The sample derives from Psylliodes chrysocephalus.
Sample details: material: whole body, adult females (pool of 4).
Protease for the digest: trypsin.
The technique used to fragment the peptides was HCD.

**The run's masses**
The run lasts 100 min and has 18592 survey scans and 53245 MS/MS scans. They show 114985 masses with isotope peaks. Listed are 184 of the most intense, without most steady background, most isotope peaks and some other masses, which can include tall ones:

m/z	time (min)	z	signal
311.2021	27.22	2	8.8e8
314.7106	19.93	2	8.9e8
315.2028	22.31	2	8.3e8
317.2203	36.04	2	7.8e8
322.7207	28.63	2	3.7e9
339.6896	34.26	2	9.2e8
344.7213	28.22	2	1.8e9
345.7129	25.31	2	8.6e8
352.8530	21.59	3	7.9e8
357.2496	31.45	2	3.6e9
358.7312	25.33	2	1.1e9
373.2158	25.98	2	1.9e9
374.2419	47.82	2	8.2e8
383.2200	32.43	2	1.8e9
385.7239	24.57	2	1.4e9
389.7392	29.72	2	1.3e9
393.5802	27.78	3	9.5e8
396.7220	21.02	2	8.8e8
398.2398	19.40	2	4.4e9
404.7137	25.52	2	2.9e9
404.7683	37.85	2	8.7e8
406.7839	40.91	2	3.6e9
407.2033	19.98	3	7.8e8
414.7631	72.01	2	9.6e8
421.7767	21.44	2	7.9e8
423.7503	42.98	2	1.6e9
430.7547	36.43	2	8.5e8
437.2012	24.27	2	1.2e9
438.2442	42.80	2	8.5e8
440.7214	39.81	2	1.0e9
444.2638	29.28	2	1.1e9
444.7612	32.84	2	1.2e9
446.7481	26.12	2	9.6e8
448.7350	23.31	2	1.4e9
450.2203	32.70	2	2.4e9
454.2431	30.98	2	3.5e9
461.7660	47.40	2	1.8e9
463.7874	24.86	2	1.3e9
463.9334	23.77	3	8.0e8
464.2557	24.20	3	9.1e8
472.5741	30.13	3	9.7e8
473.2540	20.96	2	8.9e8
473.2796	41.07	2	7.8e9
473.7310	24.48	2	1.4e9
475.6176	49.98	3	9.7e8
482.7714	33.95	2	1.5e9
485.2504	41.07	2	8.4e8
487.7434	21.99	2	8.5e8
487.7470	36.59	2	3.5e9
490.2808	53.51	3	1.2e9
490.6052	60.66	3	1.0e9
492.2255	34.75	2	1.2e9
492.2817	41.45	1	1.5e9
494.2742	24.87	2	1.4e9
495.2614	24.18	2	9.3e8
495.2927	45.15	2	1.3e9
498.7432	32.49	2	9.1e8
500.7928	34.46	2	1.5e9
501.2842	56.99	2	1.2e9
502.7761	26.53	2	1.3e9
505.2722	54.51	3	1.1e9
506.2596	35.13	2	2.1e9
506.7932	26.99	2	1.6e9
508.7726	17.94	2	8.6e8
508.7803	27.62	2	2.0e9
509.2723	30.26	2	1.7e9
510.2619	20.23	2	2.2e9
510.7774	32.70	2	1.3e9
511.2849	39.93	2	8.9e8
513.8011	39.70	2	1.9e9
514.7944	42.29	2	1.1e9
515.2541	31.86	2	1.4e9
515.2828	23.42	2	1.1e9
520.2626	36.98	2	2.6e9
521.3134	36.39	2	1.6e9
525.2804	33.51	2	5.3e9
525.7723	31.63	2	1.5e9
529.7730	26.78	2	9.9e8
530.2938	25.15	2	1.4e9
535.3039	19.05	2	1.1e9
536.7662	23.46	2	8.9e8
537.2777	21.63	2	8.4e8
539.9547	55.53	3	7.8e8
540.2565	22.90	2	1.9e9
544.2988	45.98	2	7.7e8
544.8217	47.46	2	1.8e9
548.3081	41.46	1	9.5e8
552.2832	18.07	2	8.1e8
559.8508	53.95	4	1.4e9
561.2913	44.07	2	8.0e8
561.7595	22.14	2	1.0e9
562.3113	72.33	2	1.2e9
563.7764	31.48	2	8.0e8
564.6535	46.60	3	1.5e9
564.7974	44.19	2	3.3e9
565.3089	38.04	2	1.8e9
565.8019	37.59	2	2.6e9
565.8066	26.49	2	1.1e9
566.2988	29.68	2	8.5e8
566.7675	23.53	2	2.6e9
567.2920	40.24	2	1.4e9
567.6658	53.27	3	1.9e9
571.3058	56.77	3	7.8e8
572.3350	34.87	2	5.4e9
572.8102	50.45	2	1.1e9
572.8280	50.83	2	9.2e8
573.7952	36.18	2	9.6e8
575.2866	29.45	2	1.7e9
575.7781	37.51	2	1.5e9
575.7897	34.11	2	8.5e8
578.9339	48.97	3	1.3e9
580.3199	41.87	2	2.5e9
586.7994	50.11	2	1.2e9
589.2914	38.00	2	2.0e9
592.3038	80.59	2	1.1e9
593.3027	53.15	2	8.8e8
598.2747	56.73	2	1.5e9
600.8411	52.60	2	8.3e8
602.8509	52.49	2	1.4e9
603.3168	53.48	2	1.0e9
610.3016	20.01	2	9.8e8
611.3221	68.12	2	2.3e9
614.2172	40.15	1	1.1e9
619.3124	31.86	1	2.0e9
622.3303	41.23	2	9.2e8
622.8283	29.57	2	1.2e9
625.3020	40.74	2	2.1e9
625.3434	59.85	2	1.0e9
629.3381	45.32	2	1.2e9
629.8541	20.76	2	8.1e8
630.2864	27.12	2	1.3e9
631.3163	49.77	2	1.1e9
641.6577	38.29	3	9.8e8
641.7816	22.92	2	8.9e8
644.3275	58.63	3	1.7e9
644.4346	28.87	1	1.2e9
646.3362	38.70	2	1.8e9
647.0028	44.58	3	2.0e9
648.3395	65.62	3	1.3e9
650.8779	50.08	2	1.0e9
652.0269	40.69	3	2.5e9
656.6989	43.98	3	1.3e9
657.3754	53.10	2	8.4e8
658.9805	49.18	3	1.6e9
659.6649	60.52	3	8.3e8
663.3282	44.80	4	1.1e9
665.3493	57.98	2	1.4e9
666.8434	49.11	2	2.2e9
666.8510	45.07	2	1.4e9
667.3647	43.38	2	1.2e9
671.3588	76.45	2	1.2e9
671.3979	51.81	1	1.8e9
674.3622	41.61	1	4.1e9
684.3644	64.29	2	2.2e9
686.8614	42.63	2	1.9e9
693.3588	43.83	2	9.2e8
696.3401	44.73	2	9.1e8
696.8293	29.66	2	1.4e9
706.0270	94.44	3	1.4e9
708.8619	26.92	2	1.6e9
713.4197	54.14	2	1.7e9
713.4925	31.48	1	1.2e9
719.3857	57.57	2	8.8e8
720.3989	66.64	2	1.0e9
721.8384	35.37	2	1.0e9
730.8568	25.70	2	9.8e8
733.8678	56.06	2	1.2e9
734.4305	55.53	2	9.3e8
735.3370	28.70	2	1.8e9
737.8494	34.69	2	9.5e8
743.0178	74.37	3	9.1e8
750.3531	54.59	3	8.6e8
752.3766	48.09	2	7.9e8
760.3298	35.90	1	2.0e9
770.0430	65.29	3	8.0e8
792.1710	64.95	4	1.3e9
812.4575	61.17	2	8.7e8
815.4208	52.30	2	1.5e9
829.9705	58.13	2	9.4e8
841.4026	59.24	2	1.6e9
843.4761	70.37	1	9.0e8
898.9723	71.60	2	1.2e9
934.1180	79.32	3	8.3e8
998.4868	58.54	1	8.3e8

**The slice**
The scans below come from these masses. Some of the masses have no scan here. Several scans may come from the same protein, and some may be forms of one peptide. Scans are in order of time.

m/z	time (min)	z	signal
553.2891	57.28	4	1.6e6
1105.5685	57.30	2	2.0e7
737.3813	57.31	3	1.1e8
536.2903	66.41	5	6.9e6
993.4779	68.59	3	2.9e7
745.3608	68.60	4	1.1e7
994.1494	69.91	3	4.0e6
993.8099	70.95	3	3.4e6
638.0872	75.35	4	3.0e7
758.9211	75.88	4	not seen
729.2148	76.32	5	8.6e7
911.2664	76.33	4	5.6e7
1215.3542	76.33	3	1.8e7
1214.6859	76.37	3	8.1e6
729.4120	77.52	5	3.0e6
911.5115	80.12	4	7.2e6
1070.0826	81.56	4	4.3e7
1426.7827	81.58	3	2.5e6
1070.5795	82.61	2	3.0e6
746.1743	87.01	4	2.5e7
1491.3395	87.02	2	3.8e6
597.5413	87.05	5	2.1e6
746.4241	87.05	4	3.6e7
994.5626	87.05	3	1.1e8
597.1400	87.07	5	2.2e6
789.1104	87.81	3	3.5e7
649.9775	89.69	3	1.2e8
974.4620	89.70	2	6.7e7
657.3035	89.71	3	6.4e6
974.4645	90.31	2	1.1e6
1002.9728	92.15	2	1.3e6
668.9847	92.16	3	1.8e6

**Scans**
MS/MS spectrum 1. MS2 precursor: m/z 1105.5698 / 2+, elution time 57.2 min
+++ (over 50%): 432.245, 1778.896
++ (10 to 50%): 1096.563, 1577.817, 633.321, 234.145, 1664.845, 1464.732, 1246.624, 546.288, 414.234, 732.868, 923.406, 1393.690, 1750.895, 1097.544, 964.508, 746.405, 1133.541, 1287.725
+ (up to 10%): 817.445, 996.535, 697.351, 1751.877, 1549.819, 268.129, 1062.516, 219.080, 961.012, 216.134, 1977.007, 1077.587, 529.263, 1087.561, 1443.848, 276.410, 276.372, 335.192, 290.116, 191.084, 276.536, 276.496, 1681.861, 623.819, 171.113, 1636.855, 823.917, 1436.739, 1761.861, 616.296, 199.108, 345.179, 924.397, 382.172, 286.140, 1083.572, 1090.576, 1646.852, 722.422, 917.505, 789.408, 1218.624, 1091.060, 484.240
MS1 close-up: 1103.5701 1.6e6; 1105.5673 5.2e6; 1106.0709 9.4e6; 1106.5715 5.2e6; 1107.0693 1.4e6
Possible peptides:
1. SMASFNERPIIFALSNPTSK - 99%
Annotation:
| m/z | ion |
|---|---|
| 234.145 | y2 |
| 335.192 | y3 |
| 432.245 | y4 |
| 546.288 | y5 |
| 633.321 | y6 |
| 746.405 | y7 |
| 817.445 | y8 |
| 964.508 | y9 |
| 1077.587 | y10 |
| 1287.725 | y12 |
| 1443.848 | y13 |
| 722.422 | y13++ |
| 917.505 | y16++ |
| 961.012 | y17++ |
| 996.535 | y18++ |
| 219.080 | b2 |
| 290.116 | b3 |
| 923.406 | b8 |
| 1133.541 | b10 |
| 1246.624 | b11 |
| 623.819 | b11++ |
| 1393.690 | b12 |
| 697.351 | b12++ |
| 1464.732 | b13 |
| 732.868 | b13++ |
| 1577.817 | b14 |
| 789.408 | b14++ |
| 1664.845 | b15 |
| 1778.896 | b16 |
| 1977.007 | b18 |
| 216.134 | y2-H2O |
| 414.234 | y4-H2O |
| 529.263 | y5-NH3 |
| 616.296 | y6-NH3 |
| 1646.852 | b15-H2O |
| 823.917 | b15-H2O++ |
| 1761.861 | b16-NH3 |
| 191.084 | a2 |
| 1218.624 | a11 |
| 1436.739 | a13 |
| 1549.819 | a14 |
| 1636.855 | a15 |
| 1750.895 | a16 |
| 1096.563 | p-H2O++ |
| 171.113 | internal PT-CO |
| 199.108 | internal PT |
| 268.129 | internal PTS-H2O |
| 286.140 | internal PTS |

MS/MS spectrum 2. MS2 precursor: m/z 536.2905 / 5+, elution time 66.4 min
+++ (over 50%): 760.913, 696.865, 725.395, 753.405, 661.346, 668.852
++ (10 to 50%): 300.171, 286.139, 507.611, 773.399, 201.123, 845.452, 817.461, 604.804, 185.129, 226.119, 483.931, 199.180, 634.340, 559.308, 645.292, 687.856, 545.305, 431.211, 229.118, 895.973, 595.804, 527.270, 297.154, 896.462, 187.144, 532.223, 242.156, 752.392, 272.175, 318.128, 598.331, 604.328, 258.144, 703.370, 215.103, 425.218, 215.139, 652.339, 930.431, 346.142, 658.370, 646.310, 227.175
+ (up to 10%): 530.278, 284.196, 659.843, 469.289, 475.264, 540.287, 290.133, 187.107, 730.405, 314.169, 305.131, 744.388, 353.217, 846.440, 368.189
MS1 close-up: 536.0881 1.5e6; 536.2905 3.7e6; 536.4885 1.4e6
Possible peptides:
1. IWMVDIDGLLALERPEGGLEGHKK selected as M+1 - 90%
Annotation:
| m/z | ion |
|---|---|
| 469.289 | y4 |
| 598.331 | y5 |
| 604.328 | y11++ |
| 668.852 | y12++ |
| 725.395 | y13++ |
| 483.931 | y13+++ |
| 760.913 | y14++ |
| 507.611 | y14+++ |
| 817.461 | y15++ |
| 545.305 | y15+++ |
| 300.171 | b2 |
| 431.211 | b3 |
| 530.278 | b4 |
| 930.431 | b8 |
| 659.843 | y12-H2O++ |
| 752.392 | y14-NH3++ |
| 272.175 | a2 |
| 284.196 | internal GLL |
| 286.139 | internal IDG |
| 314.169 | internal ALE |
| 346.142 | internal MVD |
| 532.223 | internal WMVD |

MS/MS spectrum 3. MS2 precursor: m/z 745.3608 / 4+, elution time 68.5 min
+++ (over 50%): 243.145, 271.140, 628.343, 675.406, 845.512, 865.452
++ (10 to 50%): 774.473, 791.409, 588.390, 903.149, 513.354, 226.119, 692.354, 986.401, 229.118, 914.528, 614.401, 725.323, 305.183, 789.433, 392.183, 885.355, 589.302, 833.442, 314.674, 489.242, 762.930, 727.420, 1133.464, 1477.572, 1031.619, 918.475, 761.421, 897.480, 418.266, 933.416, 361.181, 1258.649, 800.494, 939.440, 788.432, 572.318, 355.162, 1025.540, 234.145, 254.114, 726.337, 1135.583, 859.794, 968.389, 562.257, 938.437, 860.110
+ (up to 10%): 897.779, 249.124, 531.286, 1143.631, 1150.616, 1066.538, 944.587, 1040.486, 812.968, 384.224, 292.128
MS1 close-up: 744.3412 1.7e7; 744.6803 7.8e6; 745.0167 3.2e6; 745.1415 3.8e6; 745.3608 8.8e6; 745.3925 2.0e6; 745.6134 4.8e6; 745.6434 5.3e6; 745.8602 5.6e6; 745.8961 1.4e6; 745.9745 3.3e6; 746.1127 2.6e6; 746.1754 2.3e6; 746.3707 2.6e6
Possible peptides:
1. FREEYC(+57.02)TFNDDIQGTASVAVSGLLASK - 99%
Annotation:
| m/z | ion |
|---|---|
| 234.145 | y2 |
| 305.183 | y3 |
| 418.266 | y4 |
| 675.406 | y7 |
| 774.473 | y8 |
| 845.512 | y9 |
| 944.587 | y10 |
| 1031.619 | y11 |
| 562.257 | b4 |
| 725.323 | b5 |
| 885.355 | b6 |
| 986.401 | b7 |
| 1133.464 | b8 |
| 1477.572 | b11 |
| 968.389 | b7-H2O |

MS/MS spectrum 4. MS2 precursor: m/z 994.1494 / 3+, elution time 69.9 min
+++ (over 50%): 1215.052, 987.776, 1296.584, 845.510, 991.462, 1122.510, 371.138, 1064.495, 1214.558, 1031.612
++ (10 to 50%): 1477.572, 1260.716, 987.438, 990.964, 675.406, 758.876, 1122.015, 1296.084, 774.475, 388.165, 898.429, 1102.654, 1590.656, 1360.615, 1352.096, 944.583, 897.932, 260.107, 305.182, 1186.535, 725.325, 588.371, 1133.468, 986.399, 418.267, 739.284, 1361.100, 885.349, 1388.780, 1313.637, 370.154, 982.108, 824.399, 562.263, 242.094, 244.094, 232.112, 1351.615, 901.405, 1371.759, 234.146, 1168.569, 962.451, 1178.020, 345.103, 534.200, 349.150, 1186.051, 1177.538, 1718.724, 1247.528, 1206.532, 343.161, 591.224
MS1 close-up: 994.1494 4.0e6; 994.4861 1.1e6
Possible peptides:
1. FREEYC(+57.02)TFNDDIQGTASVAVSGLLASK selected as M+2 - 99%
Annotation:
| m/z | ion |
|---|---|
| 234.146 | y2 |
| 305.182 | y3 |
| 418.267 | y4 |
| 588.371 | y6 |
| 675.406 | y7 |
| 774.475 | y8 |
| 845.510 | y9 |
| 944.583 | y10 |
| 1031.612 | y11 |
| 1102.654 | y12 |
| 1260.716 | y14 |
| 1388.780 | y15 |
| 562.263 | b4 |
| 725.325 | b5 |
| 885.349 | b6 |
| 986.399 | b7 |
| 1133.468 | b8 |
| 1247.528 | b9 |
| 1477.572 | b11 |
| 739.284 | b11++ |
| 1590.656 | b12 |
| 1718.724 | b13 |
| 1371.759 | y15-NH3 |
| 345.103 | internal NDD |

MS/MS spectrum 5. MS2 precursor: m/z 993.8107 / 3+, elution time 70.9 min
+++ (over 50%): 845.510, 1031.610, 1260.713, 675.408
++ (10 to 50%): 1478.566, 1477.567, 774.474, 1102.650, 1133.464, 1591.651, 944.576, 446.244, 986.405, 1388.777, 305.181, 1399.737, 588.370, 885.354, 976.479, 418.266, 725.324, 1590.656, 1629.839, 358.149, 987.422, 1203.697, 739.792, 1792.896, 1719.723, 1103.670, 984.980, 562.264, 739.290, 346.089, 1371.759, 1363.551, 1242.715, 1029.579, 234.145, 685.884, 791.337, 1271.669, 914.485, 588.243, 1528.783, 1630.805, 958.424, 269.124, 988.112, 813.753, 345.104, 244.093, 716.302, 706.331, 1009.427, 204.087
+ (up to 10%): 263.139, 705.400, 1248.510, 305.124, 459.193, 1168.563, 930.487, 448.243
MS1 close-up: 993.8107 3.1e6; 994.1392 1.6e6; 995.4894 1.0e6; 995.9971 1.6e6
Possible peptides:
1. FREEYC(+57.02)TFNDDIQGTASVAVSGLLASK selected as M+1 - 85%
2. another sequence or form - 15%
Annotation:
| m/z | ion |
|---|---|
| 234.145 | y2 |
| 305.181 | y3 |
| 418.266 | y4 |
| 588.370 | y6 |
| 675.408 | y7 |
| 774.474 | y8 |
| 845.510 | y9 |
| 944.576 | y10 |
| 1031.610 | y11 |
| 1102.650 | y12 |
| 1203.697 | y13 |
| 1260.713 | y14 |
| 1388.777 | y15 |
| 562.264 | b4 |
| 725.324 | b5 |
| 885.354 | b6 |
| 986.405 | b7 |
| 1133.464 | b8 |
| 1477.567 | b11 |
| 739.290 | b11++ |
| 1590.656 | b12 |
| 1242.715 | y14-H2O |
| 1371.759 | y15-NH3 |
| 685.884 | y15-H2O++ |
| 914.485 | y19-H2O++ |
| 1009.427 | b17-NH3++ |
| 345.104 | internal NDD |
| 739.792 | b11++ isotope |
| 1478.566 | b11 isotope |
| 1591.651 | b12 isotope |

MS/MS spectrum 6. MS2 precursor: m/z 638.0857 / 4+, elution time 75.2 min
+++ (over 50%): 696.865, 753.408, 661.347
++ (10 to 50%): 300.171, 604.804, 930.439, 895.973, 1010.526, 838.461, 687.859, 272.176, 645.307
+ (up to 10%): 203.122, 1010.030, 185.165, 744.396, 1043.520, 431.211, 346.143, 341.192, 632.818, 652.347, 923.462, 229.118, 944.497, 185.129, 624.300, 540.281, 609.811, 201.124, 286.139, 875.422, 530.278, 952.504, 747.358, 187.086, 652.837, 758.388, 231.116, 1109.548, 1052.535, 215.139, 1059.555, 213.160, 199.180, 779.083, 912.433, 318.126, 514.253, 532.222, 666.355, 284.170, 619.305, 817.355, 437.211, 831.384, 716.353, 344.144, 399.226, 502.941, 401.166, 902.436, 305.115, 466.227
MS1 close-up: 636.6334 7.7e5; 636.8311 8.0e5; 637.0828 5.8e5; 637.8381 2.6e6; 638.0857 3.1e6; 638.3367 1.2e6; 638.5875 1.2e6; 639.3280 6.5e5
Possible peptides:
1. IWMVDIDGLLALERPEGGLEGHK selected as M+1 - 99%
Annotation:
| m/z | ion |
|---|---|
| 284.170 | y2 |
| 341.192 | y3 |
| 923.462 | y9 |
| 540.281 | y10++ |
| 604.804 | y11++ |
| 661.347 | y12++ |
| 696.865 | y13++ |
| 753.408 | y14++ |
| 838.461 | y16++ |
| 895.973 | y17++ |
| 1010.030 | y19++ |
| 1059.555 | y20++ |
| 300.171 | b2 |
| 431.211 | b3 |
| 530.278 | b4 |
| 645.307 | b5 |
| 758.388 | b6 |
| 930.439 | b8 |
| 1043.520 | b9 |
| 652.347 | y12-H2O++ |
| 652.837 | y12-NH3++ |
| 687.859 | y13-H2O++ |
| 744.396 | y14-H2O++ |
| 912.433 | b8-H2O |
| 272.176 | a2 |
| 185.129 | internal LA |
| 201.124 | internal DI-CO |
| 203.122 | internal MV-CO |
| 229.118 | internal DI |
| 231.116 | internal MV |
| 286.139 | internal IDG |
| 318.126 | internal WM |
| 344.144 | internal DID |
| 346.143 | internal MVD |
| 399.226 | internal IDGL |
| 401.166 | internal DIDG |
| 437.211 | internal LEGH |
| 532.222 | internal WMVD |
| 1010.526 | y19++ isotope |

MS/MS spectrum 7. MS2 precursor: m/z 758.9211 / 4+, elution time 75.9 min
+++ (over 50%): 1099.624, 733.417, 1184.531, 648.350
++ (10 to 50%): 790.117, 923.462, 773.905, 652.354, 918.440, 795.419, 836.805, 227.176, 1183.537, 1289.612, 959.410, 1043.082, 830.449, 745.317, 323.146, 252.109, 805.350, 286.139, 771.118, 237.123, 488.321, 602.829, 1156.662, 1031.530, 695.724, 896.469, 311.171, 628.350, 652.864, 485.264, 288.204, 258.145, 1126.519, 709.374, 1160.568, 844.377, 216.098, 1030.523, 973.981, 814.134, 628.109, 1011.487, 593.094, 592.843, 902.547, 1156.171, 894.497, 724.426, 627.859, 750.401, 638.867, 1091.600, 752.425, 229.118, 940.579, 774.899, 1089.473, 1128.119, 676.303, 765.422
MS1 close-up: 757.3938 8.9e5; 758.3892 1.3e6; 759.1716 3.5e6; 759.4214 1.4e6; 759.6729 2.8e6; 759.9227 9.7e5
Possible peptides:
1. NHAPIKDFPAIVNEIKPSILIGASAAAGAF - 90%
Annotation:
| m/z | ion |
|---|---|
| 237.123 | y2 |
| 252.109 | b2 |
| 323.146 | b3 |
| 602.829 | b11++ |
| 652.354 | b12++ |
| 773.905 | b14++ |
| 830.449 | b15++ |
| 894.497 | b16++ |
| 1043.082 | b19++ |
| 695.724 | b19+++ |
| 1099.624 | b20++ |
| 733.417 | b20+++ |
| 1156.171 | b21++ |
| 771.118 | b21+++ |
| 790.117 | b22+++ |
| 258.145 | b5-H2O++ |
| 216.098 | internal GAS |

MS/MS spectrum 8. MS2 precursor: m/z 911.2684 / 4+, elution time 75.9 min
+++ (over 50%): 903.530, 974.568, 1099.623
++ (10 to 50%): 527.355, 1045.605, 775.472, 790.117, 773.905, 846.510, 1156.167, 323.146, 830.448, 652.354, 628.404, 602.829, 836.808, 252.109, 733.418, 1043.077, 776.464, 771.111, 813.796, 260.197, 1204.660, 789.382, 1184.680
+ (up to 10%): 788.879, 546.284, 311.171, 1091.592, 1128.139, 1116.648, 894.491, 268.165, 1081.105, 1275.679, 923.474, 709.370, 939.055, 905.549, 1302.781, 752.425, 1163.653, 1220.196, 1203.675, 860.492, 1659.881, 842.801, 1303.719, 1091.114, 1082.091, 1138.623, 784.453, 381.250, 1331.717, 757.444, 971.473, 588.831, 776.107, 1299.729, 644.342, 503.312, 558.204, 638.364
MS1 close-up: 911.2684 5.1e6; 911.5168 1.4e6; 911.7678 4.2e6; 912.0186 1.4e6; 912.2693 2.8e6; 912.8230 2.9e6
Compared with scan 7, this peptide measures about 609.39 Da heavier. The peaks in common include scan 7's b15++, b16++, b19++, b20++, b20+++, b21++, b21+++ and b22+++. Shifted by that mass: scan 7's y2 to 846.510 (y8 here).
Possible peptides:
1. NHAPIKDFPAIVNEIKPSILIGASAAAGAFTPAVLK - 99%
Annotation:
| m/z | ion |
|---|---|
| 260.197 | y2 |
| 527.355 | y5 |
| 628.404 | y6 |
| 775.472 | y7 |
| 846.510 | y8 |
| 903.530 | y9 |
| 974.568 | y10 |
| 1045.605 | y11 |
| 1116.648 | y12 |
| 1203.675 | y13 |
| 252.109 | b2 |
| 323.146 | b3 |
| 923.474 | b8 |
| 546.284 | b10++ |
| 1204.660 | b11 |
| 602.829 | b11++ |
| 1303.719 | b12 |
| 652.354 | b12++ |
| 773.905 | b14++ |
| 1659.881 | b15 |
| 830.448 | b15++ |
| 894.491 | b16++ |
| 1043.077 | b19++ |
| 1099.623 | b20++ |
| 733.418 | b20+++ |
| 1156.167 | b21++ |
| 771.111 | b21+++ |
| 1184.680 | b22++ |
| 790.117 | b22+++ |
| 1220.196 | b23++ |
| 813.796 | b23+++ |
| 842.801 | b24+++ |
| 1091.114 | b20-NH3++ |
| 268.165 | internal PAV |
| 381.250 | internal PAIV |

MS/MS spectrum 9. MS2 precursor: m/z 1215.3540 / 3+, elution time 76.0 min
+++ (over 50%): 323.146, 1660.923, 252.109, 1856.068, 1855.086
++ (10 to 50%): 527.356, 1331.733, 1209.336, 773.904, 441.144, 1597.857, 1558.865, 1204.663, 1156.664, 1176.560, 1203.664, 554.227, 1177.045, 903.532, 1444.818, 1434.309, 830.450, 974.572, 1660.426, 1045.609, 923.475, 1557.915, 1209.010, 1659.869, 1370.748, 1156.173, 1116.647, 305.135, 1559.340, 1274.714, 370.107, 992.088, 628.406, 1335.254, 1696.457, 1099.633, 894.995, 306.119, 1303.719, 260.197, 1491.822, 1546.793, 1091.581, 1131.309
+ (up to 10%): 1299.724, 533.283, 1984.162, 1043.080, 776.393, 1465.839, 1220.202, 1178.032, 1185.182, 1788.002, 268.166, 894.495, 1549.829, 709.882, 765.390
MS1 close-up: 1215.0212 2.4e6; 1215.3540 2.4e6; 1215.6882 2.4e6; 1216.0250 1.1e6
Possible peptides:
1. NHAPIKDFPAIVNEIKPSILIGASAAAGAFTPAVLK selected as M+2 - 99%
Annotation:
| m/z | ion |
|---|---|
| 260.197 | y2 |
| 527.356 | y5 |
| 628.406 | y6 |
| 903.532 | y9 |
| 974.572 | y10 |
| 1045.609 | y11 |
| 1116.647 | y12 |
| 1203.664 | y13 |
| 1274.714 | y14 |
| 1331.733 | y15 |
| 1444.818 | y16 |
| 1557.915 | y17 |
| 1855.086 | y20 |
| 992.088 | y21++ |
| 252.109 | b2 |
| 323.146 | b3 |
| 533.283 | b5 |
| 776.393 | b7 |
| 923.475 | b8 |
| 1091.581 | b10 |
| 1204.663 | b11 |
| 1303.719 | b12 |
| 1546.793 | b14 |
| 773.904 | b14++ |
| 1659.869 | b15 |
| 830.450 | b15++ |
| 1788.002 | b16 |
| 894.495 | b16++ |
| 1043.080 | b19++ |
| 1099.633 | b20++ |
| 1156.173 | b21++ |
| 1220.202 | b23++ |
| 1434.309 | b29++ |
| 305.135 | b3-H2O |
| 306.119 | b3-NH3 |
| 765.390 | b14-NH3++ |
| 1549.829 | b31-NH3++ |
| 1597.857 | b32-H2O++ |
| 1209.010 | p-NH3+++ |
| 268.166 | internal PAV |
| 894.995 | b16++ isotope |
| 1209.336 | p-NH3+++ isotope |

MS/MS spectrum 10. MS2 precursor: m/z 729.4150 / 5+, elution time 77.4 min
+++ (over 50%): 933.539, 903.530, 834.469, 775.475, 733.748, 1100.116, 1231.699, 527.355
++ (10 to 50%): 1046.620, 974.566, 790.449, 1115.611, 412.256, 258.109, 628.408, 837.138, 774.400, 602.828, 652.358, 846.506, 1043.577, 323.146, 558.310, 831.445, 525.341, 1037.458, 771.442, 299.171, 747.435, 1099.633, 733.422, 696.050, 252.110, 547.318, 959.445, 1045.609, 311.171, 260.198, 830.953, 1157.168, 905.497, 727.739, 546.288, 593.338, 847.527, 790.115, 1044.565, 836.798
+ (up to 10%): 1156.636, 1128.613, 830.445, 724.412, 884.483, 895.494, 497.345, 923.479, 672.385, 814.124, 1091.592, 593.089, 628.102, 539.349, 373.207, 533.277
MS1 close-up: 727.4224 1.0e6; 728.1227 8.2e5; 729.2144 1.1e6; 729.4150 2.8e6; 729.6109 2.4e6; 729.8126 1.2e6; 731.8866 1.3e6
Relative to scan 8, this peptide measures about 0.99 Da heavier. Recurring here: that scan's y2, y5, y6, y7, y8, y9, y10 and y11. Moved by the same mass, divided by the ion's charge: scan 8's b14++ to 774.400, b15++ to 830.953, b19++ to 1043.577, b20++ to 1100.116, b20+++ to 733.748.
Possible peptides:
1. NHAPIKDFPAIVN(+0.98)EIKPSILIGASAAAGAFTPAVLK - 85%
2. NHAPIKDFPAIVNEIKPSILIGASAAAGAFTPAVLK selected as M+1 - 10%
Either deamidation, or the instrument picked a heavier isotope.
Annotation, taking the likeliest candidate:
| m/z | ion |
|---|---|
| 260.198 | y2 |
| 527.355 | y5 |
| 628.408 | y6 |
| 775.475 | y7 |
| 846.506 | y8 |
| 903.530 | y9 |
| 974.566 | y10 |
| 1045.609 | y11 |
| 252.110 | b2 |
| 323.146 | b3 |
| 533.277 | b5 |
| 923.479 | b8 |
| 546.288 | b10++ |
| 602.828 | b11++ |
| 652.358 | b12++ |
| 774.400 | b14++ |
| 830.953 | b15++ |
| 1043.577 | b19++ |
| 696.050 | b19+++ |
| 1100.116 | b20++ |
| 733.748 | b20+++ |
| 1156.636 | b21++ |
| 771.442 | b21+++ |
| 790.449 | b22+++ |
| 814.124 | b23+++ |
| 1128.613 | b34+++ |
| 1099.633 | y12-NH3 |
| 593.338 | y13-H2O++ |
| 1091.592 | b20-NH3++ |

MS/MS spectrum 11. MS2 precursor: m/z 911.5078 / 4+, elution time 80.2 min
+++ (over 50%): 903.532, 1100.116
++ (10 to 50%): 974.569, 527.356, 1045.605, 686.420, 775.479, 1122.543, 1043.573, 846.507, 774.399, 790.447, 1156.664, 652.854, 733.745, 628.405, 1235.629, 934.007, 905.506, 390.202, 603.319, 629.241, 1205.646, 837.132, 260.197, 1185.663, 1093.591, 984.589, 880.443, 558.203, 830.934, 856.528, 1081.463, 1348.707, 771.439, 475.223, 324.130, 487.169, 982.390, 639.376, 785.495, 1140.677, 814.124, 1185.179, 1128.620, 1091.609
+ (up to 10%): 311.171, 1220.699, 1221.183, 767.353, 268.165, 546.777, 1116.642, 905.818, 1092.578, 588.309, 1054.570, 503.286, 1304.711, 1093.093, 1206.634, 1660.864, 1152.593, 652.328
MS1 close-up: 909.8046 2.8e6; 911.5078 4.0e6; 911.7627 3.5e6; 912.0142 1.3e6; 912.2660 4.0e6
The same neutral mass as scan 10, at another charge, but 3 min later. A modification may sit on another residue here, which would move the fragments between the two sites. Recurring here: that scan's y2, y5, y6, y7, y8, y9, y10 and y11.
Possible peptides:
1. N(+0.98)HAPIKDFPAIVNEIKPSILIGASAAAGAFTPAVLK - 95%
Annotation:
| m/z | ion |
|---|---|
| 260.197 | y2 |
| 527.356 | y5 |
| 628.405 | y6 |
| 775.479 | y7 |
| 846.507 | y8 |
| 903.532 | y9 |
| 974.569 | y10 |
| 1045.605 | y11 |
| 1116.642 | y12 |
| 324.130 | b3 |
| 546.777 | b10++ |
| 1205.646 | b11 |
| 603.319 | b11++ |
| 1304.711 | b12 |
| 652.854 | b12++ |
| 774.399 | b14++ |
| 1660.864 | b15 |
| 830.934 | b15++ |
| 1043.573 | b19++ |
| 1100.116 | b20++ |
| 733.745 | b20+++ |
| 1156.664 | b21++ |
| 771.439 | b21+++ |
| 1185.179 | b22++ |
| 790.447 | b22+++ |
| 1220.699 | b23++ |
| 814.124 | b23+++ |
| 1128.620 | b34+++ |
| 1185.663 | y13-H2O |
| 1091.609 | b20-NH3++ |
| 268.165 | internal PAV |

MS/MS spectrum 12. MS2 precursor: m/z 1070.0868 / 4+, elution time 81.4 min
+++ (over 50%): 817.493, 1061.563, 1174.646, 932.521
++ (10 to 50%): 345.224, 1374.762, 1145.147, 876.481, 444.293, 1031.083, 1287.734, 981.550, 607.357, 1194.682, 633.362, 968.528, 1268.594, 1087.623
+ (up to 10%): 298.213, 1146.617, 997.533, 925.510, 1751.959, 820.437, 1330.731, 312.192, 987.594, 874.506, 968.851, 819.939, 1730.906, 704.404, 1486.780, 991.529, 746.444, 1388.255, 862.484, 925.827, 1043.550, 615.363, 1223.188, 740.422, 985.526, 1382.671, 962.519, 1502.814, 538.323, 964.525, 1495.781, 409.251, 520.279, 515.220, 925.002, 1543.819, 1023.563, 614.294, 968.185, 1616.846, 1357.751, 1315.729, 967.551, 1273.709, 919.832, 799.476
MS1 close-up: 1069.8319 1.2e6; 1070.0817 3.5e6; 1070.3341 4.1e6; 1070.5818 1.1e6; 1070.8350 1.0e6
Possible peptides:
1. LALYTALAGIKPHEC(+57.02)LPIVLDVGTNNQSLLEDPLYVGLR selected as M+1 - 90%
2. LALYTALAGIKPHEC(+57.02)LPIVLDVGTNN(+0.98)QSLLEDPLYVGLR - 5%
Either deamidation, or the instrument picked a heavier isotope.
Annotation, taking the likeliest candidate:
| m/z | ion |
|---|---|
| 345.224 | y3 |
| 444.293 | y4 |
| 607.357 | y5 |
| 409.251 | y7++ |
| 932.521 | y8 |
| 1061.563 | y9 |
| 1174.646 | y10 |
| 1287.734 | y11 |
| 1374.762 | y12 |
| 1502.814 | y13 |
| 1616.846 | y14 |
| 1730.906 | y15 |
| 298.213 | b3 |
| 633.362 | b6 |
| 746.444 | b7 |
| 817.493 | b8 |
| 874.506 | b9 |
| 987.594 | b10 |
| 819.939 | b15++ |
| 1751.959 | b16 |
| 876.481 | b16++ |
| 925.002 | b17++ |
| 981.550 | b18++ |
| 1031.083 | b19++ |
| 1087.623 | b20++ |
| 1145.147 | b21++ |
| 1194.682 | b22++ |
| 1223.188 | b23++ |
| 1273.709 | b24++ |
| 1330.731 | b25++ |
| 925.510 | b26+++ |
| 968.185 | b27+++ |
| 1043.550 | y9-H2O |
| 1357.751 | y12-NH3 |
| 985.526 | y18-H2O++ |
| 799.476 | b8-H2O |
| 1486.780 | b28-NH3++ |
| 538.323 | internal PIVLD |
| 820.437 | b15++ isotope |

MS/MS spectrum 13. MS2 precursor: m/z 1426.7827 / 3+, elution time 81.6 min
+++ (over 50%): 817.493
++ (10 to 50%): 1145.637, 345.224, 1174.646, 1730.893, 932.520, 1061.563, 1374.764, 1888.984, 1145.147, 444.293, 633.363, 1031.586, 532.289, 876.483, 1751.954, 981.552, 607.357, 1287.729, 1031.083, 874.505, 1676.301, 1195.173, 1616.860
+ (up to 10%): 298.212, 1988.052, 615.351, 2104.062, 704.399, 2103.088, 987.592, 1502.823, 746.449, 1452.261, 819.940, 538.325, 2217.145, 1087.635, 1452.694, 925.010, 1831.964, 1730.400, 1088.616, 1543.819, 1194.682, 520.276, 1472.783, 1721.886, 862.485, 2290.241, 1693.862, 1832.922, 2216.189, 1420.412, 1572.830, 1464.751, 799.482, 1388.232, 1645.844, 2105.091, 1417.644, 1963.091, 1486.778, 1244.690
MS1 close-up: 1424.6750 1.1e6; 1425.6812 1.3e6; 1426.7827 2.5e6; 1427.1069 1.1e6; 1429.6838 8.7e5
Possible peptides:
1. LALYTALAGIKPHEC(+57.02)LPIVLDVGTNNQSLLEDPLYVGLR selected as M+2 - 90%
2. LALYTALAGIKPHEC(+57.02)LPIVLDVGTN(+0.98)NQSLLEDPLYVGLR selected as M+1 - 5%
Either deamidation, or the instrument picked a heavier isotope.
Annotation, taking the likeliest candidate:
| m/z | ion |
|---|---|
| 345.224 | y3 |
| 444.293 | y4 |
| 607.357 | y5 |
| 932.520 | y8 |
| 1061.563 | y9 |
| 1174.646 | y10 |
| 1287.729 | y11 |
| 1374.764 | y12 |
| 1502.823 | y13 |
| 1616.860 | y14 |
| 1730.893 | y15 |
| 1831.964 | y16 |
| 1888.984 | y17 |
| 1988.052 | y18 |
| 2103.088 | y19 |
| 2216.189 | y20 |
| 298.212 | b3 |
| 633.363 | b6 |
| 746.449 | b7 |
| 817.493 | b8 |
| 874.505 | b9 |
| 987.592 | b10 |
| 819.940 | b15++ |
| 1751.954 | b16 |
| 876.483 | b16++ |
| 925.010 | b17++ |
| 981.552 | b18++ |
| 1031.083 | b19++ |
| 1087.635 | b20++ |
| 1145.147 | b21++ |
| 1194.682 | b22++ |
| 1730.400 | b32++ |
| 1572.830 | y28-NH3++ |
| 615.351 | b6-H2O |
| 799.482 | b8-H2O |
| 1486.778 | b28-NH3++ |
| 1721.886 | b32-NH3++ |
| 538.325 | internal PIVLD |
| 1031.586 | b19++ isotope |

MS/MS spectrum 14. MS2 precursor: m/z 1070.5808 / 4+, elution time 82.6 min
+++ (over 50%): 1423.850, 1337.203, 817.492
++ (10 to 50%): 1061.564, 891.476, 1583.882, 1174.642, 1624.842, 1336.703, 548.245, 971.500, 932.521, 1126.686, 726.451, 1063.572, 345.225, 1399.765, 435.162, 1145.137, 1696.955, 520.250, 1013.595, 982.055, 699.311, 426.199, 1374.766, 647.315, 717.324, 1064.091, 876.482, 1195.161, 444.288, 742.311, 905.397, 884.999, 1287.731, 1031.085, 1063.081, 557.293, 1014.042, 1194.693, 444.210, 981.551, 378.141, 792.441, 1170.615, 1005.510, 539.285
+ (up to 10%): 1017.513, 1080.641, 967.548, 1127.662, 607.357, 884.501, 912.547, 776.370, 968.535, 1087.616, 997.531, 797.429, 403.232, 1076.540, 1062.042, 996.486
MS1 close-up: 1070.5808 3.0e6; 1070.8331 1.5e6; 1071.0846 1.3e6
Possible peptides:
1. LALYTALAGIKPHEC(+57.02)LPIVLDVGTN(+0.98)NQSLLEDPLYVGLR selected as M+2 - 30%
2. LALYTALAGIKPHEC(+57.02)LPIVLDVGTNN(+0.98)QSLLEDPLYVGLR selected as M+2 - 30%
3. LALYTALAGIKPHEC(+57.02)LPIVLDVGTNNQSLLEDPLYVGLR selected as M+3 - 25%
4. LALYTALAGIKPHEC(+57.02)LPIVLDVGTNNQ(+0.98)SLLEDPLYVGLR selected as M+2 - 5%
Either deamidation, or the instrument picked a heavier isotope.
Annotation, taking the likeliest candidate:
| m/z | ion |
|---|---|
| 345.225 | y3 |
| 444.288 | y4 |
| 607.357 | y5 |
| 932.521 | y8 |
| 1061.564 | y9 |
| 1174.642 | y10 |
| 1287.731 | y11 |
| 1374.766 | y12 |
| 817.492 | b8 |
| 876.482 | b16++ |
| 981.551 | b18++ |
| 1031.085 | b19++ |
| 1087.616 | b20++ |
| 1145.137 | b21++ |
| 997.531 | b28+++ |
| 982.055 | b18++ isotope |

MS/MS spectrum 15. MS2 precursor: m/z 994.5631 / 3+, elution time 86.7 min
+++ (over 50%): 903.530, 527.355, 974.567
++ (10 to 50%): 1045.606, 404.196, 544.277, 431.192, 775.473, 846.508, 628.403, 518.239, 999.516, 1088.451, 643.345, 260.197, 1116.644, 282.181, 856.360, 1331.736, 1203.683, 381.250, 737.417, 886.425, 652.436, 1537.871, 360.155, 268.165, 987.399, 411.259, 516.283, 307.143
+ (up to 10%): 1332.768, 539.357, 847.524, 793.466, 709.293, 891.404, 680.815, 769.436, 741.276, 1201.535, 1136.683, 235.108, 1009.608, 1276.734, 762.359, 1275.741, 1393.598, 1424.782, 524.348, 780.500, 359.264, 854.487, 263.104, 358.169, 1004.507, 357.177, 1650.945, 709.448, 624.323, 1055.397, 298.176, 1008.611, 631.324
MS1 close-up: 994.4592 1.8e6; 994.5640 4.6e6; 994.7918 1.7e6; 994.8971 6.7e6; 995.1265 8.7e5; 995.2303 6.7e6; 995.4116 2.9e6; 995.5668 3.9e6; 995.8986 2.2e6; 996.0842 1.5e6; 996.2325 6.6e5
Against scan 8, this peptide measures about 660.38 Da lighter. The peaks in common include that scan's y6, y7, y8, y9, y10, y11, y12 and y13. Shifted by that mass, divided by the ion's charge: scan 8's b8 to 263.104 (b2 here), b11 to 544.277 (b5 here), b12 to 643.345 (b6 here), b15 to 999.516 (b9 here), b20++ to 769.436 (b14++ here).
Possible peptides:
1. DFPAIVNEIKPSILIGASAAAGAFTPAVLK - 99%
Annotation:
| m/z | ion |
|---|---|
| 260.197 | y2 |
| 359.264 | y3 |
| 527.355 | y5 |
| 628.403 | y6 |
| 775.473 | y7 |
| 846.508 | y8 |
| 903.530 | y9 |
| 974.567 | y10 |
| 1045.606 | y11 |
| 1116.644 | y12 |
| 1203.683 | y13 |
| 1331.736 | y15 |
| 263.104 | b2 |
| 360.155 | b3 |
| 431.192 | b4 |
| 544.277 | b5 |
| 643.345 | b6 |
| 886.425 | b8 |
| 999.516 | b9 |
| 1424.782 | b13 |
| 1537.871 | b14 |
| 769.436 | b14++ |
| 1650.945 | b15 |
| 854.487 | b16++ |
| 235.108 | a2 |
| 516.283 | a5 |
| 268.165 | internal PAV |
| 282.181 | internal PAI |
| 298.176 | internal PSI |
| 357.177 | internal NEI |
| 381.250 | internal PAIV |
| 411.259 | internal PSIL |
| 524.348 | internal PSILI |
Another precursor seems to contribute: M(+15.99)MMAM(+15.99)IDQAC(+57.02)SSTVEEMLEMLNPC(+57.02)K, charge 3, m/z 994.75; its peaks: y2 307.143, y3 404.196, y4 518.239, y5 631.324, b6 741.276, y6 762.359, y7 891.404, b9 1055.397

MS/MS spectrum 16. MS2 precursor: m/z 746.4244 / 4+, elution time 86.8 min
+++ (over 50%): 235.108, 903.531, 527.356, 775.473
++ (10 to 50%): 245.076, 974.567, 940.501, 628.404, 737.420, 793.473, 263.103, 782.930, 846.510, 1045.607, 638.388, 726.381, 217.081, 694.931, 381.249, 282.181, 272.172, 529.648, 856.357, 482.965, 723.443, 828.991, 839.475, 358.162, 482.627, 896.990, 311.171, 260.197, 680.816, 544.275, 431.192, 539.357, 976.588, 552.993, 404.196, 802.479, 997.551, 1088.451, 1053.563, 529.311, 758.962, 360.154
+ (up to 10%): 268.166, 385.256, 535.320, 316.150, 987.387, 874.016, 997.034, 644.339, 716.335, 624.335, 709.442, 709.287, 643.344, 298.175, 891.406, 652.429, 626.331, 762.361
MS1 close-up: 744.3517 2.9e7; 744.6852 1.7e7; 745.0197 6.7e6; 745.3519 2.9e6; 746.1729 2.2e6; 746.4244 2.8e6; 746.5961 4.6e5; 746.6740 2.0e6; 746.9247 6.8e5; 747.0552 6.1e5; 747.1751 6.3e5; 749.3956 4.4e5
Possible peptides:
1. DFPAIVNEIKPSILIGASAAAGAFTPAVLK selected as M+1 - 90%
Annotation:
| m/z | ion |
|---|---|
| 260.197 | y2 |
| 527.356 | y5 |
| 628.404 | y6 |
| 775.473 | y7 |
| 846.510 | y8 |
| 903.531 | y9 |
| 974.567 | y10 |
| 1045.607 | y11 |
| 263.103 | b2 |
| 360.154 | b3 |
| 431.192 | b4 |
| 544.275 | b5 |
| 643.344 | b6 |
| 235.108 | a2 |
| 268.166 | internal PAV |
| 282.181 | internal PAI |
| 298.175 | internal PSI |
| 381.249 | internal PAIV |
| 624.335 | internal PAIVNE |

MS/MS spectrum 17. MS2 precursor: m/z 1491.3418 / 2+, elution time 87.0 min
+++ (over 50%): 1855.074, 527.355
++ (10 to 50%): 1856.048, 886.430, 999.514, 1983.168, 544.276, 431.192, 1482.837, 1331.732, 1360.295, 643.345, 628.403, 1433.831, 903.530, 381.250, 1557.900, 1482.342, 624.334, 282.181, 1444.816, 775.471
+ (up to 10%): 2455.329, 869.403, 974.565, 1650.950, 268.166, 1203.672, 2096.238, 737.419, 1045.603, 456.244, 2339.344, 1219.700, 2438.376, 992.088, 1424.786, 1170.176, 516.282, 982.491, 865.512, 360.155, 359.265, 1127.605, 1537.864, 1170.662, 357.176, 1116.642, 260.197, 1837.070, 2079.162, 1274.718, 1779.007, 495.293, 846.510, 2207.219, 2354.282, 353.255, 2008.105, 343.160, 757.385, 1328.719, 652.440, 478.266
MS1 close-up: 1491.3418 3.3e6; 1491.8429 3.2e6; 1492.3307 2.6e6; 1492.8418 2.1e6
Same neutral mass as scan 15, at another charge and at about the same time. The peaks in common include that scan's y7, y8, y9, y10, y11, y12, y13 and y15.
Possible peptides:
1. DFPAIVNEIKPSILIGASAAAGAFTPAVLK - 99%
Annotation:
| m/z | ion |
|---|---|
| 260.197 | y2 |
| 359.265 | y3 |
| 527.355 | y5 |
| 628.403 | y6 |
| 775.471 | y7 |
| 846.510 | y8 |
| 903.530 | y9 |
| 974.565 | y10 |
| 1045.603 | y11 |
| 1116.642 | y12 |
| 1203.672 | y13 |
| 1274.718 | y14 |
| 1331.732 | y15 |
| 1444.816 | y16 |
| 1557.900 | y17 |
| 1855.074 | y20 |
| 1983.168 | y21 |
| 992.088 | y21++ |
| 2096.238 | y22 |
| 2339.344 | y24 |
| 1170.176 | y24++ |
| 2438.376 | y25 |
| 1219.700 | y25++ |
| 1360.295 | y28++ |
| 1433.831 | y29++ |
| 360.155 | b3 |
| 431.192 | b4 |
| 544.276 | b5 |
| 643.345 | b6 |
| 757.385 | b7 |
| 886.430 | b8 |
| 999.514 | b9 |
| 1127.605 | b10 |
| 1424.786 | b13 |
| 1537.864 | b14 |
| 1650.950 | b15 |
| 1779.007 | b17 |
| 2008.105 | b20 |
| 2079.162 | b21 |
| 2207.219 | b23 |
| 2354.282 | b24 |
| 2455.329 | b25 |
| 1837.070 | y20-H2O |
| 869.403 | b8-NH3 |
| 982.491 | b9-NH3 |
| 516.282 | a5 |
| 1482.342 | p-H2O++ |
| 1482.837 | p-NH3++ |
| 268.166 | internal PAV |
| 282.181 | internal PAI |
| 343.160 | internal VNE |
| 357.176 | internal NEI |
| 381.250 | internal PAIV |
| 456.244 | internal IVNE |
| 495.293 | internal PAIVN |
| 624.334 | internal PAIVNE |

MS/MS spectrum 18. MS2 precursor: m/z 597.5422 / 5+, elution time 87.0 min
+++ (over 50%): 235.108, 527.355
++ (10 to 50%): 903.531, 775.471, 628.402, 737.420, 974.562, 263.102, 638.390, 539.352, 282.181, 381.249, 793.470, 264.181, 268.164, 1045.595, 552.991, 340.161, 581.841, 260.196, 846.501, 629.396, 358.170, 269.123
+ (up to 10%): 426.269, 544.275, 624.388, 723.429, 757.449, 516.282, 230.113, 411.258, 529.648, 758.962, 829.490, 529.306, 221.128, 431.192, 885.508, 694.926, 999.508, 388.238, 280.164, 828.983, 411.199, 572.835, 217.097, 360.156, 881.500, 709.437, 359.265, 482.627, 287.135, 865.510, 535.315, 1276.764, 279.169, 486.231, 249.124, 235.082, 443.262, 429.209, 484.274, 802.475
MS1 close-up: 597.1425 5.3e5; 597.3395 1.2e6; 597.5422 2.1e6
Possible peptides:
1. DFPAIVNEIKPSILIGASAAAGAFTPAVLK selected as M+2 - 90%
Annotation:
| m/z | ion |
|---|---|
| 260.196 | y2 |
| 359.265 | y3 |
| 527.355 | y5 |
| 264.181 | y5++ |
| 628.402 | y6 |
| 775.471 | y7 |
| 388.238 | y7++ |
| 846.501 | y8 |
| 903.531 | y9 |
| 974.562 | y10 |
| 1045.595 | y11 |
| 263.102 | b2 |
| 360.156 | b3 |
| 431.192 | b4 |
| 544.275 | b5 |
| 999.508 | b9 |
| 757.449 | y7-H2O |
| 829.490 | y8-NH3 |
| 885.508 | y9-H2O |
| 443.262 | y9-H2O++ |
| 881.500 | b17-NH3++ |
| 235.108 | a2 |
| 516.282 | a5 |
| 221.128 | internal FT-CO |
| 230.113 | internal ASA |
| 249.124 | internal FT |
| 268.164 | internal PAV |
| 282.181 | internal PAI |
| 287.135 | internal GASA |
| 381.249 | internal PAIV |
| 411.258 | internal PSIL |
| 426.269 | internal IKPS |

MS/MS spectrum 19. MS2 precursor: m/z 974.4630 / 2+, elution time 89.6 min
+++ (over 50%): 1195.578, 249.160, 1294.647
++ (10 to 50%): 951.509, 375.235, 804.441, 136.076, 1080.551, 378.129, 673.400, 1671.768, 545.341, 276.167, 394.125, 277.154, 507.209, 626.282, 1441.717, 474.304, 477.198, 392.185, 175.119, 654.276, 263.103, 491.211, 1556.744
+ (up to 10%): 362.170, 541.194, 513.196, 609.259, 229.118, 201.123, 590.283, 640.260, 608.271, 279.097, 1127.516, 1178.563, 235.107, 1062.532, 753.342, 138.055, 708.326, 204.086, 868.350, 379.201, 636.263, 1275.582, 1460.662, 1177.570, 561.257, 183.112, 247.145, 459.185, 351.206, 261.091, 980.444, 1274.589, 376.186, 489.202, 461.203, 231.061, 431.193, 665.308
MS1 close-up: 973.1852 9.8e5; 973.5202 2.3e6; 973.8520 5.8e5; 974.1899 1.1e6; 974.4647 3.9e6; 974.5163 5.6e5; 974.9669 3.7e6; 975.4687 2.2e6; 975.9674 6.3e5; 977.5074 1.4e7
Possible peptides:
1. LYDDFVDEFMQAVVTR - 99%
Annotation:
| m/z | ion |
|---|---|
| 175.119 | y1 |
| 276.167 | y2 |
| 375.235 | y3 |
| 474.304 | y4 |
| 545.341 | y5 |
| 673.400 | y6 |
| 804.441 | y7 |
| 951.509 | y8 |
| 1080.551 | y9 |
| 1195.578 | y10 |
| 1294.647 | y11 |
| 1441.717 | y12 |
| 1556.744 | y13 |
| 1671.768 | y14 |
| 277.154 | b2 |
| 392.185 | b3 |
| 507.209 | b4 |
| 654.276 | b5 |
| 753.342 | b6 |
| 1062.532 | y9-H2O |
| 1177.570 | y10-H2O |
| 489.202 | b4-H2O |
| 636.263 | b5-H2O |
| 249.160 | a2 |
| 626.282 | a5 |
| 183.112 | internal VT-H2O |
| 201.123 | internal VT |
| 231.061 | internal DD |
| 235.107 | internal DF-CO |
| 247.145 | internal FV |
| 263.103 | internal DF |
| 279.097 | internal YD |
| 362.170 | internal DFV |
| 378.129 | internal DDF |
| 394.125 | internal YDD |
| 477.198 | internal DDFV |
| 491.211 | internal FVDE |
| 541.194 | internal YDDF |
| 136.076 | Imm-Y |

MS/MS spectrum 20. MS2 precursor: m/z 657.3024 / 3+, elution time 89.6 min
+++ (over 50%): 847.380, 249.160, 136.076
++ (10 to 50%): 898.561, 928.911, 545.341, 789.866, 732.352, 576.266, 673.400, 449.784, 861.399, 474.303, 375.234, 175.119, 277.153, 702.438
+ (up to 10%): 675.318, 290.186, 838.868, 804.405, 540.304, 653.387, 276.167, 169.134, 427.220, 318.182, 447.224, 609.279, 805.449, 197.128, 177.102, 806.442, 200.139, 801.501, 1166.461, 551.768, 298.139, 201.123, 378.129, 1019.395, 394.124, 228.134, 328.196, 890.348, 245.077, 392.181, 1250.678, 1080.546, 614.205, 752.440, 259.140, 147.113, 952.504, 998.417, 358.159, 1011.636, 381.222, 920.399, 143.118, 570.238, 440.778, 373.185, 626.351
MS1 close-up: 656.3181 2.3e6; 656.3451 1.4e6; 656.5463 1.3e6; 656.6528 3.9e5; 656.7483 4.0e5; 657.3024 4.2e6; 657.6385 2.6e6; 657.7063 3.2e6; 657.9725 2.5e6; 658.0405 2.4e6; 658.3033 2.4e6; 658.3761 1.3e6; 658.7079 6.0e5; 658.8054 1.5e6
Relative to scan 19, the neutral mass is about 21.97 Da heavier. Recurring here: scan 19's b3, y1, y2, y3, y4, y5, y6 and y9.
Possible peptides:
1. LYDDFVDEFMQAVVTR plus a sodium ion in place of a proton (+21.982 Da), site not determined - 90%
Annotation:
| m/z | ion |
|---|---|
| 175.119 | y1 |
| 276.167 | y2 |
| 375.234 | y3 |
| 474.303 | y4 |
| 545.341 | y5 |
| 673.400 | y6 |
| 1080.546 | y9 |
| 609.279 | y10++ |
| 732.352 | y12++ |
| 789.866 | y13++ |
| 847.380 | y14++ |
| 928.911 | y15++ |
| 277.153 | b2 |
| 392.181 | b3 |
| 890.348 | b7 |
| 1019.395 | b8 |
| 1166.461 | b9 |
| 328.196 | y6-H2O++ |
| 838.868 | y14-NH3++ |
| 920.399 | y15-NH3++ |
| 259.140 | b2-H2O |
| 249.160 | a2 |
| 201.123 | internal VT |
| 378.129 | internal DDF |
| 394.124 | internal YDD |
| 136.076 | Imm-Y |

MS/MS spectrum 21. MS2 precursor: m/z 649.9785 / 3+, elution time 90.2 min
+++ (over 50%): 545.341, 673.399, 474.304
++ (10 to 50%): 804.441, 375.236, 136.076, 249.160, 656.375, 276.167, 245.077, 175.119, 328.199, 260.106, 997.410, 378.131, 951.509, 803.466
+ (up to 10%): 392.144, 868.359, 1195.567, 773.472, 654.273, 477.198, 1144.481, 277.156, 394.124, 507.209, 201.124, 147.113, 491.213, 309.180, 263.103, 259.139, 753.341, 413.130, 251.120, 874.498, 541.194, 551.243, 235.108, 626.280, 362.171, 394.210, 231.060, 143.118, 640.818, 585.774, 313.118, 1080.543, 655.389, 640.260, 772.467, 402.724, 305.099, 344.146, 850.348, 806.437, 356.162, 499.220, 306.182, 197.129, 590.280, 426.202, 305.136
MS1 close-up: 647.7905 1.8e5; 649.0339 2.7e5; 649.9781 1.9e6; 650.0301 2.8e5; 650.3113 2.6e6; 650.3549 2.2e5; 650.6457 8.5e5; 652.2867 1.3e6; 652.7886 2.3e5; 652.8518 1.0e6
Same neutral mass as scan 19, in a different charge state. The peaks in common include scan 19's y3, y4, y5, y6, y7, y8, y9 and y10.
Possible peptides:
1. LYDDFVDEFMQAVVTR - 99%
Annotation:
| m/z | ion |
|---|---|
| 175.119 | y1 |
| 276.167 | y2 |
| 375.236 | y3 |
| 474.304 | y4 |
| 545.341 | y5 |
| 673.399 | y6 |
| 804.441 | y7 |
| 402.724 | y7++ |
| 951.509 | y8 |
| 1080.543 | y9 |
| 1195.567 | y10 |
| 277.156 | b2 |
| 507.209 | b4 |
| 654.273 | b5 |
| 753.341 | b6 |
| 997.410 | b8 |
| 1144.481 | b9 |
| 655.389 | y6-H2O |
| 656.375 | y6-NH3 |
| 328.199 | y6-H2O++ |
| 394.210 | y7-NH3++ |
| 259.139 | b2-H2O |
| 249.160 | a2 |
| 626.280 | a5 |
| 201.124 | internal VT |
| 231.060 | internal DD |
| 235.108 | internal DF-CO |
| 245.077 | internal DE |
| 260.106 | internal MQ |
| 263.103 | internal DF |
| 344.146 | internal VDE |
| 362.171 | internal DFV |
| 378.131 | internal DDF |
| 392.144 | internal DEF |
| 394.124 | internal YDD |
| 477.198 | internal DDFV |
| 491.213 | internal FVDE |
| 541.194 | internal YDDF |
| 136.076 | Imm-Y |

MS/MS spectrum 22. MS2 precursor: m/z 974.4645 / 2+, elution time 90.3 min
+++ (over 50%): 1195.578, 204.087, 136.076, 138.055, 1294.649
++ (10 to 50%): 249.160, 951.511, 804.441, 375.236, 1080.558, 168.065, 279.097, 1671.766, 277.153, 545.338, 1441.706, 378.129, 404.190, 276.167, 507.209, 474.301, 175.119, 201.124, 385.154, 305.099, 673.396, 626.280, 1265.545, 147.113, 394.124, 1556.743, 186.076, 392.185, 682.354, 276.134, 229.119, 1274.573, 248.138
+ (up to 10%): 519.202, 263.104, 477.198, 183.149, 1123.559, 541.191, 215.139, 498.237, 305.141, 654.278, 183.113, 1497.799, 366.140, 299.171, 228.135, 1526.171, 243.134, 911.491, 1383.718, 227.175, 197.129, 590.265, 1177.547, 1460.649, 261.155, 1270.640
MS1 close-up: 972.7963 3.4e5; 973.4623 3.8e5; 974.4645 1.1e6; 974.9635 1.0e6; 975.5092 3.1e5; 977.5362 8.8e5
The same neutral mass as scan 21, at another charge and at about the same time. Shared peaks include that scan's y3, y4, y5, y6, y7, y8, y9 and y10.
Possible peptides:
1. LYDDFVDEFMQAVVTR - 99%
Annotation:
| m/z | ion |
|---|---|
| 175.119 | y1 |
| 276.167 | y2 |
| 375.236 | y3 |
| 474.301 | y4 |
| 545.338 | y5 |
| 673.396 | y6 |
| 804.441 | y7 |
| 951.511 | y8 |
| 1080.558 | y9 |
| 1195.578 | y10 |
| 1294.649 | y11 |
| 1441.706 | y12 |
| 1556.743 | y13 |
| 1671.766 | y14 |
| 277.153 | b2 |
| 392.185 | b3 |
| 507.209 | b4 |
| 654.278 | b5 |
| 249.160 | a2 |
| 626.280 | a5 |
| 183.113 | internal VT-H2O |
| 201.124 | internal VT |
| 263.104 | internal DF |
| 279.097 | internal YD |
| 299.171 | internal QAV |
| 378.129 | internal DDF |
| 394.124 | internal YDD |
| 477.198 | internal DDFV |
| 541.191 | internal YDDF |
| 136.076 | Imm-Y |

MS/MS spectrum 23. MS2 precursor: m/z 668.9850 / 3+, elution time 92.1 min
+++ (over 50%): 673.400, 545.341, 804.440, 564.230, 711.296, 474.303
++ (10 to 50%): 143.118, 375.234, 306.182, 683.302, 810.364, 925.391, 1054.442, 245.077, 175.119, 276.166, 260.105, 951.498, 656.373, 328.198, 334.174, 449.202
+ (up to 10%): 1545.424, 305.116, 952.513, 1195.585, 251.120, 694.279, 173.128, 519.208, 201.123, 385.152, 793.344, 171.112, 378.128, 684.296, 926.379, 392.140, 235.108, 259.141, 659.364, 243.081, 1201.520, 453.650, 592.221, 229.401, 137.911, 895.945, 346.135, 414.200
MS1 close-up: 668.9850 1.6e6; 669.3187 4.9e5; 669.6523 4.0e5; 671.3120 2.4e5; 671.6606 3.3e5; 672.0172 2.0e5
Against scan 22, the neutral mass is about 57.02 Da heavier. Shared peaks include scan 22's y2, y3, y4, y5, y6, y7, y8 and y10. Moved by the same mass: scan 22's b2 to 334.174, b3 to 449.202, b4 to 564.230, b5 to 711.296.
Possible peptides:
1. (+57.02)-LYDDFVDEFMQAVVTR - 90%
Annotation:
| m/z | ion |
|---|---|
| 175.119 | y1 |
| 276.166 | y2 |
| 375.234 | y3 |
| 474.303 | y4 |
| 545.341 | y5 |
| 673.400 | y6 |
| 804.440 | y7 |
| 951.498 | y8 |
| 1195.585 | y10 |
| 171.112 | b1 |
| 334.174 | b2 |
| 449.202 | b3 |
| 564.230 | b4 |
| 711.296 | b5 |
| 810.364 | b6 |
| 925.391 | b7 |
| 1054.442 | b8 |
| 1201.520 | b9 |
| 259.141 | y2-NH3 |
| 656.373 | y6-NH3 |
| 328.198 | y6-H2O++ |
| 143.118 | a1 |
| 306.182 | a2 |
| 683.302 | a5 |
| 173.128 | internal VT-CO |
| 201.123 | internal VT |
| 245.077 | internal DE |
| 260.105 | internal MQ |
| 378.128 | internal DDF |

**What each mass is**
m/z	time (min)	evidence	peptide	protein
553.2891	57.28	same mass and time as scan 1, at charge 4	SMASFNERPIIFALSNPTSK	Malic enzyme (A0A9P0CCI7)
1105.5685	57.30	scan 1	SMASFNERPIIFALSNPTSK	Malic enzyme (A0A9P0CCI7)
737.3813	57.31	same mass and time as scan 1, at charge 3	SMASFNERPIIFALSNPTSK	Malic enzyme (A0A9P0CCI7)
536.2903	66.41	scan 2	IWMVDIDGLLALERPEGGLEGHKK selected as M+1	Malic enzyme (A0A9P0CCI7)
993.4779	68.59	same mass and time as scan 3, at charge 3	FREEYC(+57.02)TFNDDIQGTASVAVSGLLASK	Malic enzyme (A0A9P0CCI7)
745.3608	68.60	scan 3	FREEYC(+57.02)TFNDDIQGTASVAVSGLLASK	Malic enzyme (A0A9P0CCI7)
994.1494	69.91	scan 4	FREEYC(+57.02)TFNDDIQGTASVAVSGLLASK selected as M+2	Malic enzyme (A0A9P0CCI7)
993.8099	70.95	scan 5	FREEYC(+57.02)TFNDDIQGTASVAVSGLLASK selected as M+1	Malic enzyme (A0A9P0CCI7)
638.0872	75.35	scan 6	IWMVDIDGLLALERPEGGLEGHK selected as M+1	Malic enzyme (A0A9P0CCI7)
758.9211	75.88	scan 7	NHAPIKDFPAIVNEIKPSILIGASAAAGAF	Malic enzyme (A0A9P0CCI7)
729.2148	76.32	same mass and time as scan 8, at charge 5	NHAPIKDFPAIVNEIKPSILIGASAAAGAFTPAVLK	Malic enzyme (A0A9P0CCI7)
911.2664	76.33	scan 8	NHAPIKDFPAIVNEIKPSILIGASAAAGAFTPAVLK	Malic enzyme (A0A9P0CCI7)
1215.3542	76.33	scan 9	NHAPIKDFPAIVNEIKPSILIGASAAAGAFTPAVLK selected as M+2	Malic enzyme (A0A9P0CCI7)
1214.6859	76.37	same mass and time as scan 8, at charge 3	NHAPIKDFPAIVNEIKPSILIGASAAAGAFTPAVLK	Malic enzyme (A0A9P0CCI7)
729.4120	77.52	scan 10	NHAPIKDFPAIVN(+0.98)EIKPSILIGASAAAGAFTPAVLK	Malic enzyme (A0A9P0CCI7)
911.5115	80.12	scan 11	N(+0.98)HAPIKDFPAIVNEIKPSILIGASAAAGAFTPAVLK	Malic enzyme (A0A9P0CCI7)
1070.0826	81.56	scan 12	LALYTALAGIKPHEC(+57.02)LPIVLDVGTNNQSLLEDPLYVGLR selected as M+1	Malic enzyme (A0A9P0CCI7)
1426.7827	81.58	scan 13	LALYTALAGIKPHEC(+57.02)LPIVLDVGTNNQSLLEDPLYVGLR selected as M+2	Malic enzyme (A0A9P0CCI7)
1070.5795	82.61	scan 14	LALYTALAGIKPHEC(+57.02)LPIVLDVGTN(+0.98)NQSLLEDPLYVGLR selected as M+2 (uncertain)	Malic enzyme (A0A9P0CCI7)
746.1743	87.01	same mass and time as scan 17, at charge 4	DFPAIVNEIKPSILIGASAAAGAFTPAVLK	Malic enzyme (A0A9P0CCI7)
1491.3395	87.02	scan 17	DFPAIVNEIKPSILIGASAAAGAFTPAVLK	Malic enzyme (A0A9P0CCI7)
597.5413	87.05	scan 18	DFPAIVNEIKPSILIGASAAAGAFTPAVLK selected as M+2	Malic enzyme (A0A9P0CCI7)
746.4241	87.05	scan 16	DFPAIVNEIKPSILIGASAAAGAFTPAVLK selected as M+1	Malic enzyme (A0A9P0CCI7)
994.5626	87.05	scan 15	DFPAIVNEIKPSILIGASAAAGAFTPAVLK	Malic enzyme (A0A9P0CCI7)
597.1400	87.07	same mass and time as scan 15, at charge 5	DFPAIVNEIKPSILIGASAAAGAFTPAVLK	Malic enzyme (A0A9P0CCI7)
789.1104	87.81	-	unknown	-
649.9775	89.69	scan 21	LYDDFVDEFMQAVVTR	Malic enzyme (A0A9P0CCI7)
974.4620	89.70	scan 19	LYDDFVDEFMQAVVTR	Malic enzyme (A0A9P0CCI7)
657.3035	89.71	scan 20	LYDDFVDEFMQAVVTR with a sodium ion in place of a proton (+21.982 Da) (unlocalised)	Malic enzyme (A0A9P0CCI7)
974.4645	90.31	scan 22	LYDDFVDEFMQAVVTR	Malic enzyme (A0A9P0CCI7)
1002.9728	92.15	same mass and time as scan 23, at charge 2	(+57.02)-LYDDFVDEFMQAVVTR	Malic enzyme (A0A9P0CCI7)
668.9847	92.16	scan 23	(+57.02)-LYDDFVDEFMQAVVTR	Malic enzyme (A0A9P0CCI7)

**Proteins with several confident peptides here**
- Scans 1, 2, 3, 4, 5, 6, 7, 8, 9, 10, 11, 12, 13, 14, 15, 16, 17, 18, 19, 20, 21, 22 and 23: 9 peptides of Malic enzyme (PSYICH_LOCUS2611, A0A9P0CCI7). These scans cover residues 209-247, 255-270, 294-320, 366-389 and 394-449 of its 613 residues.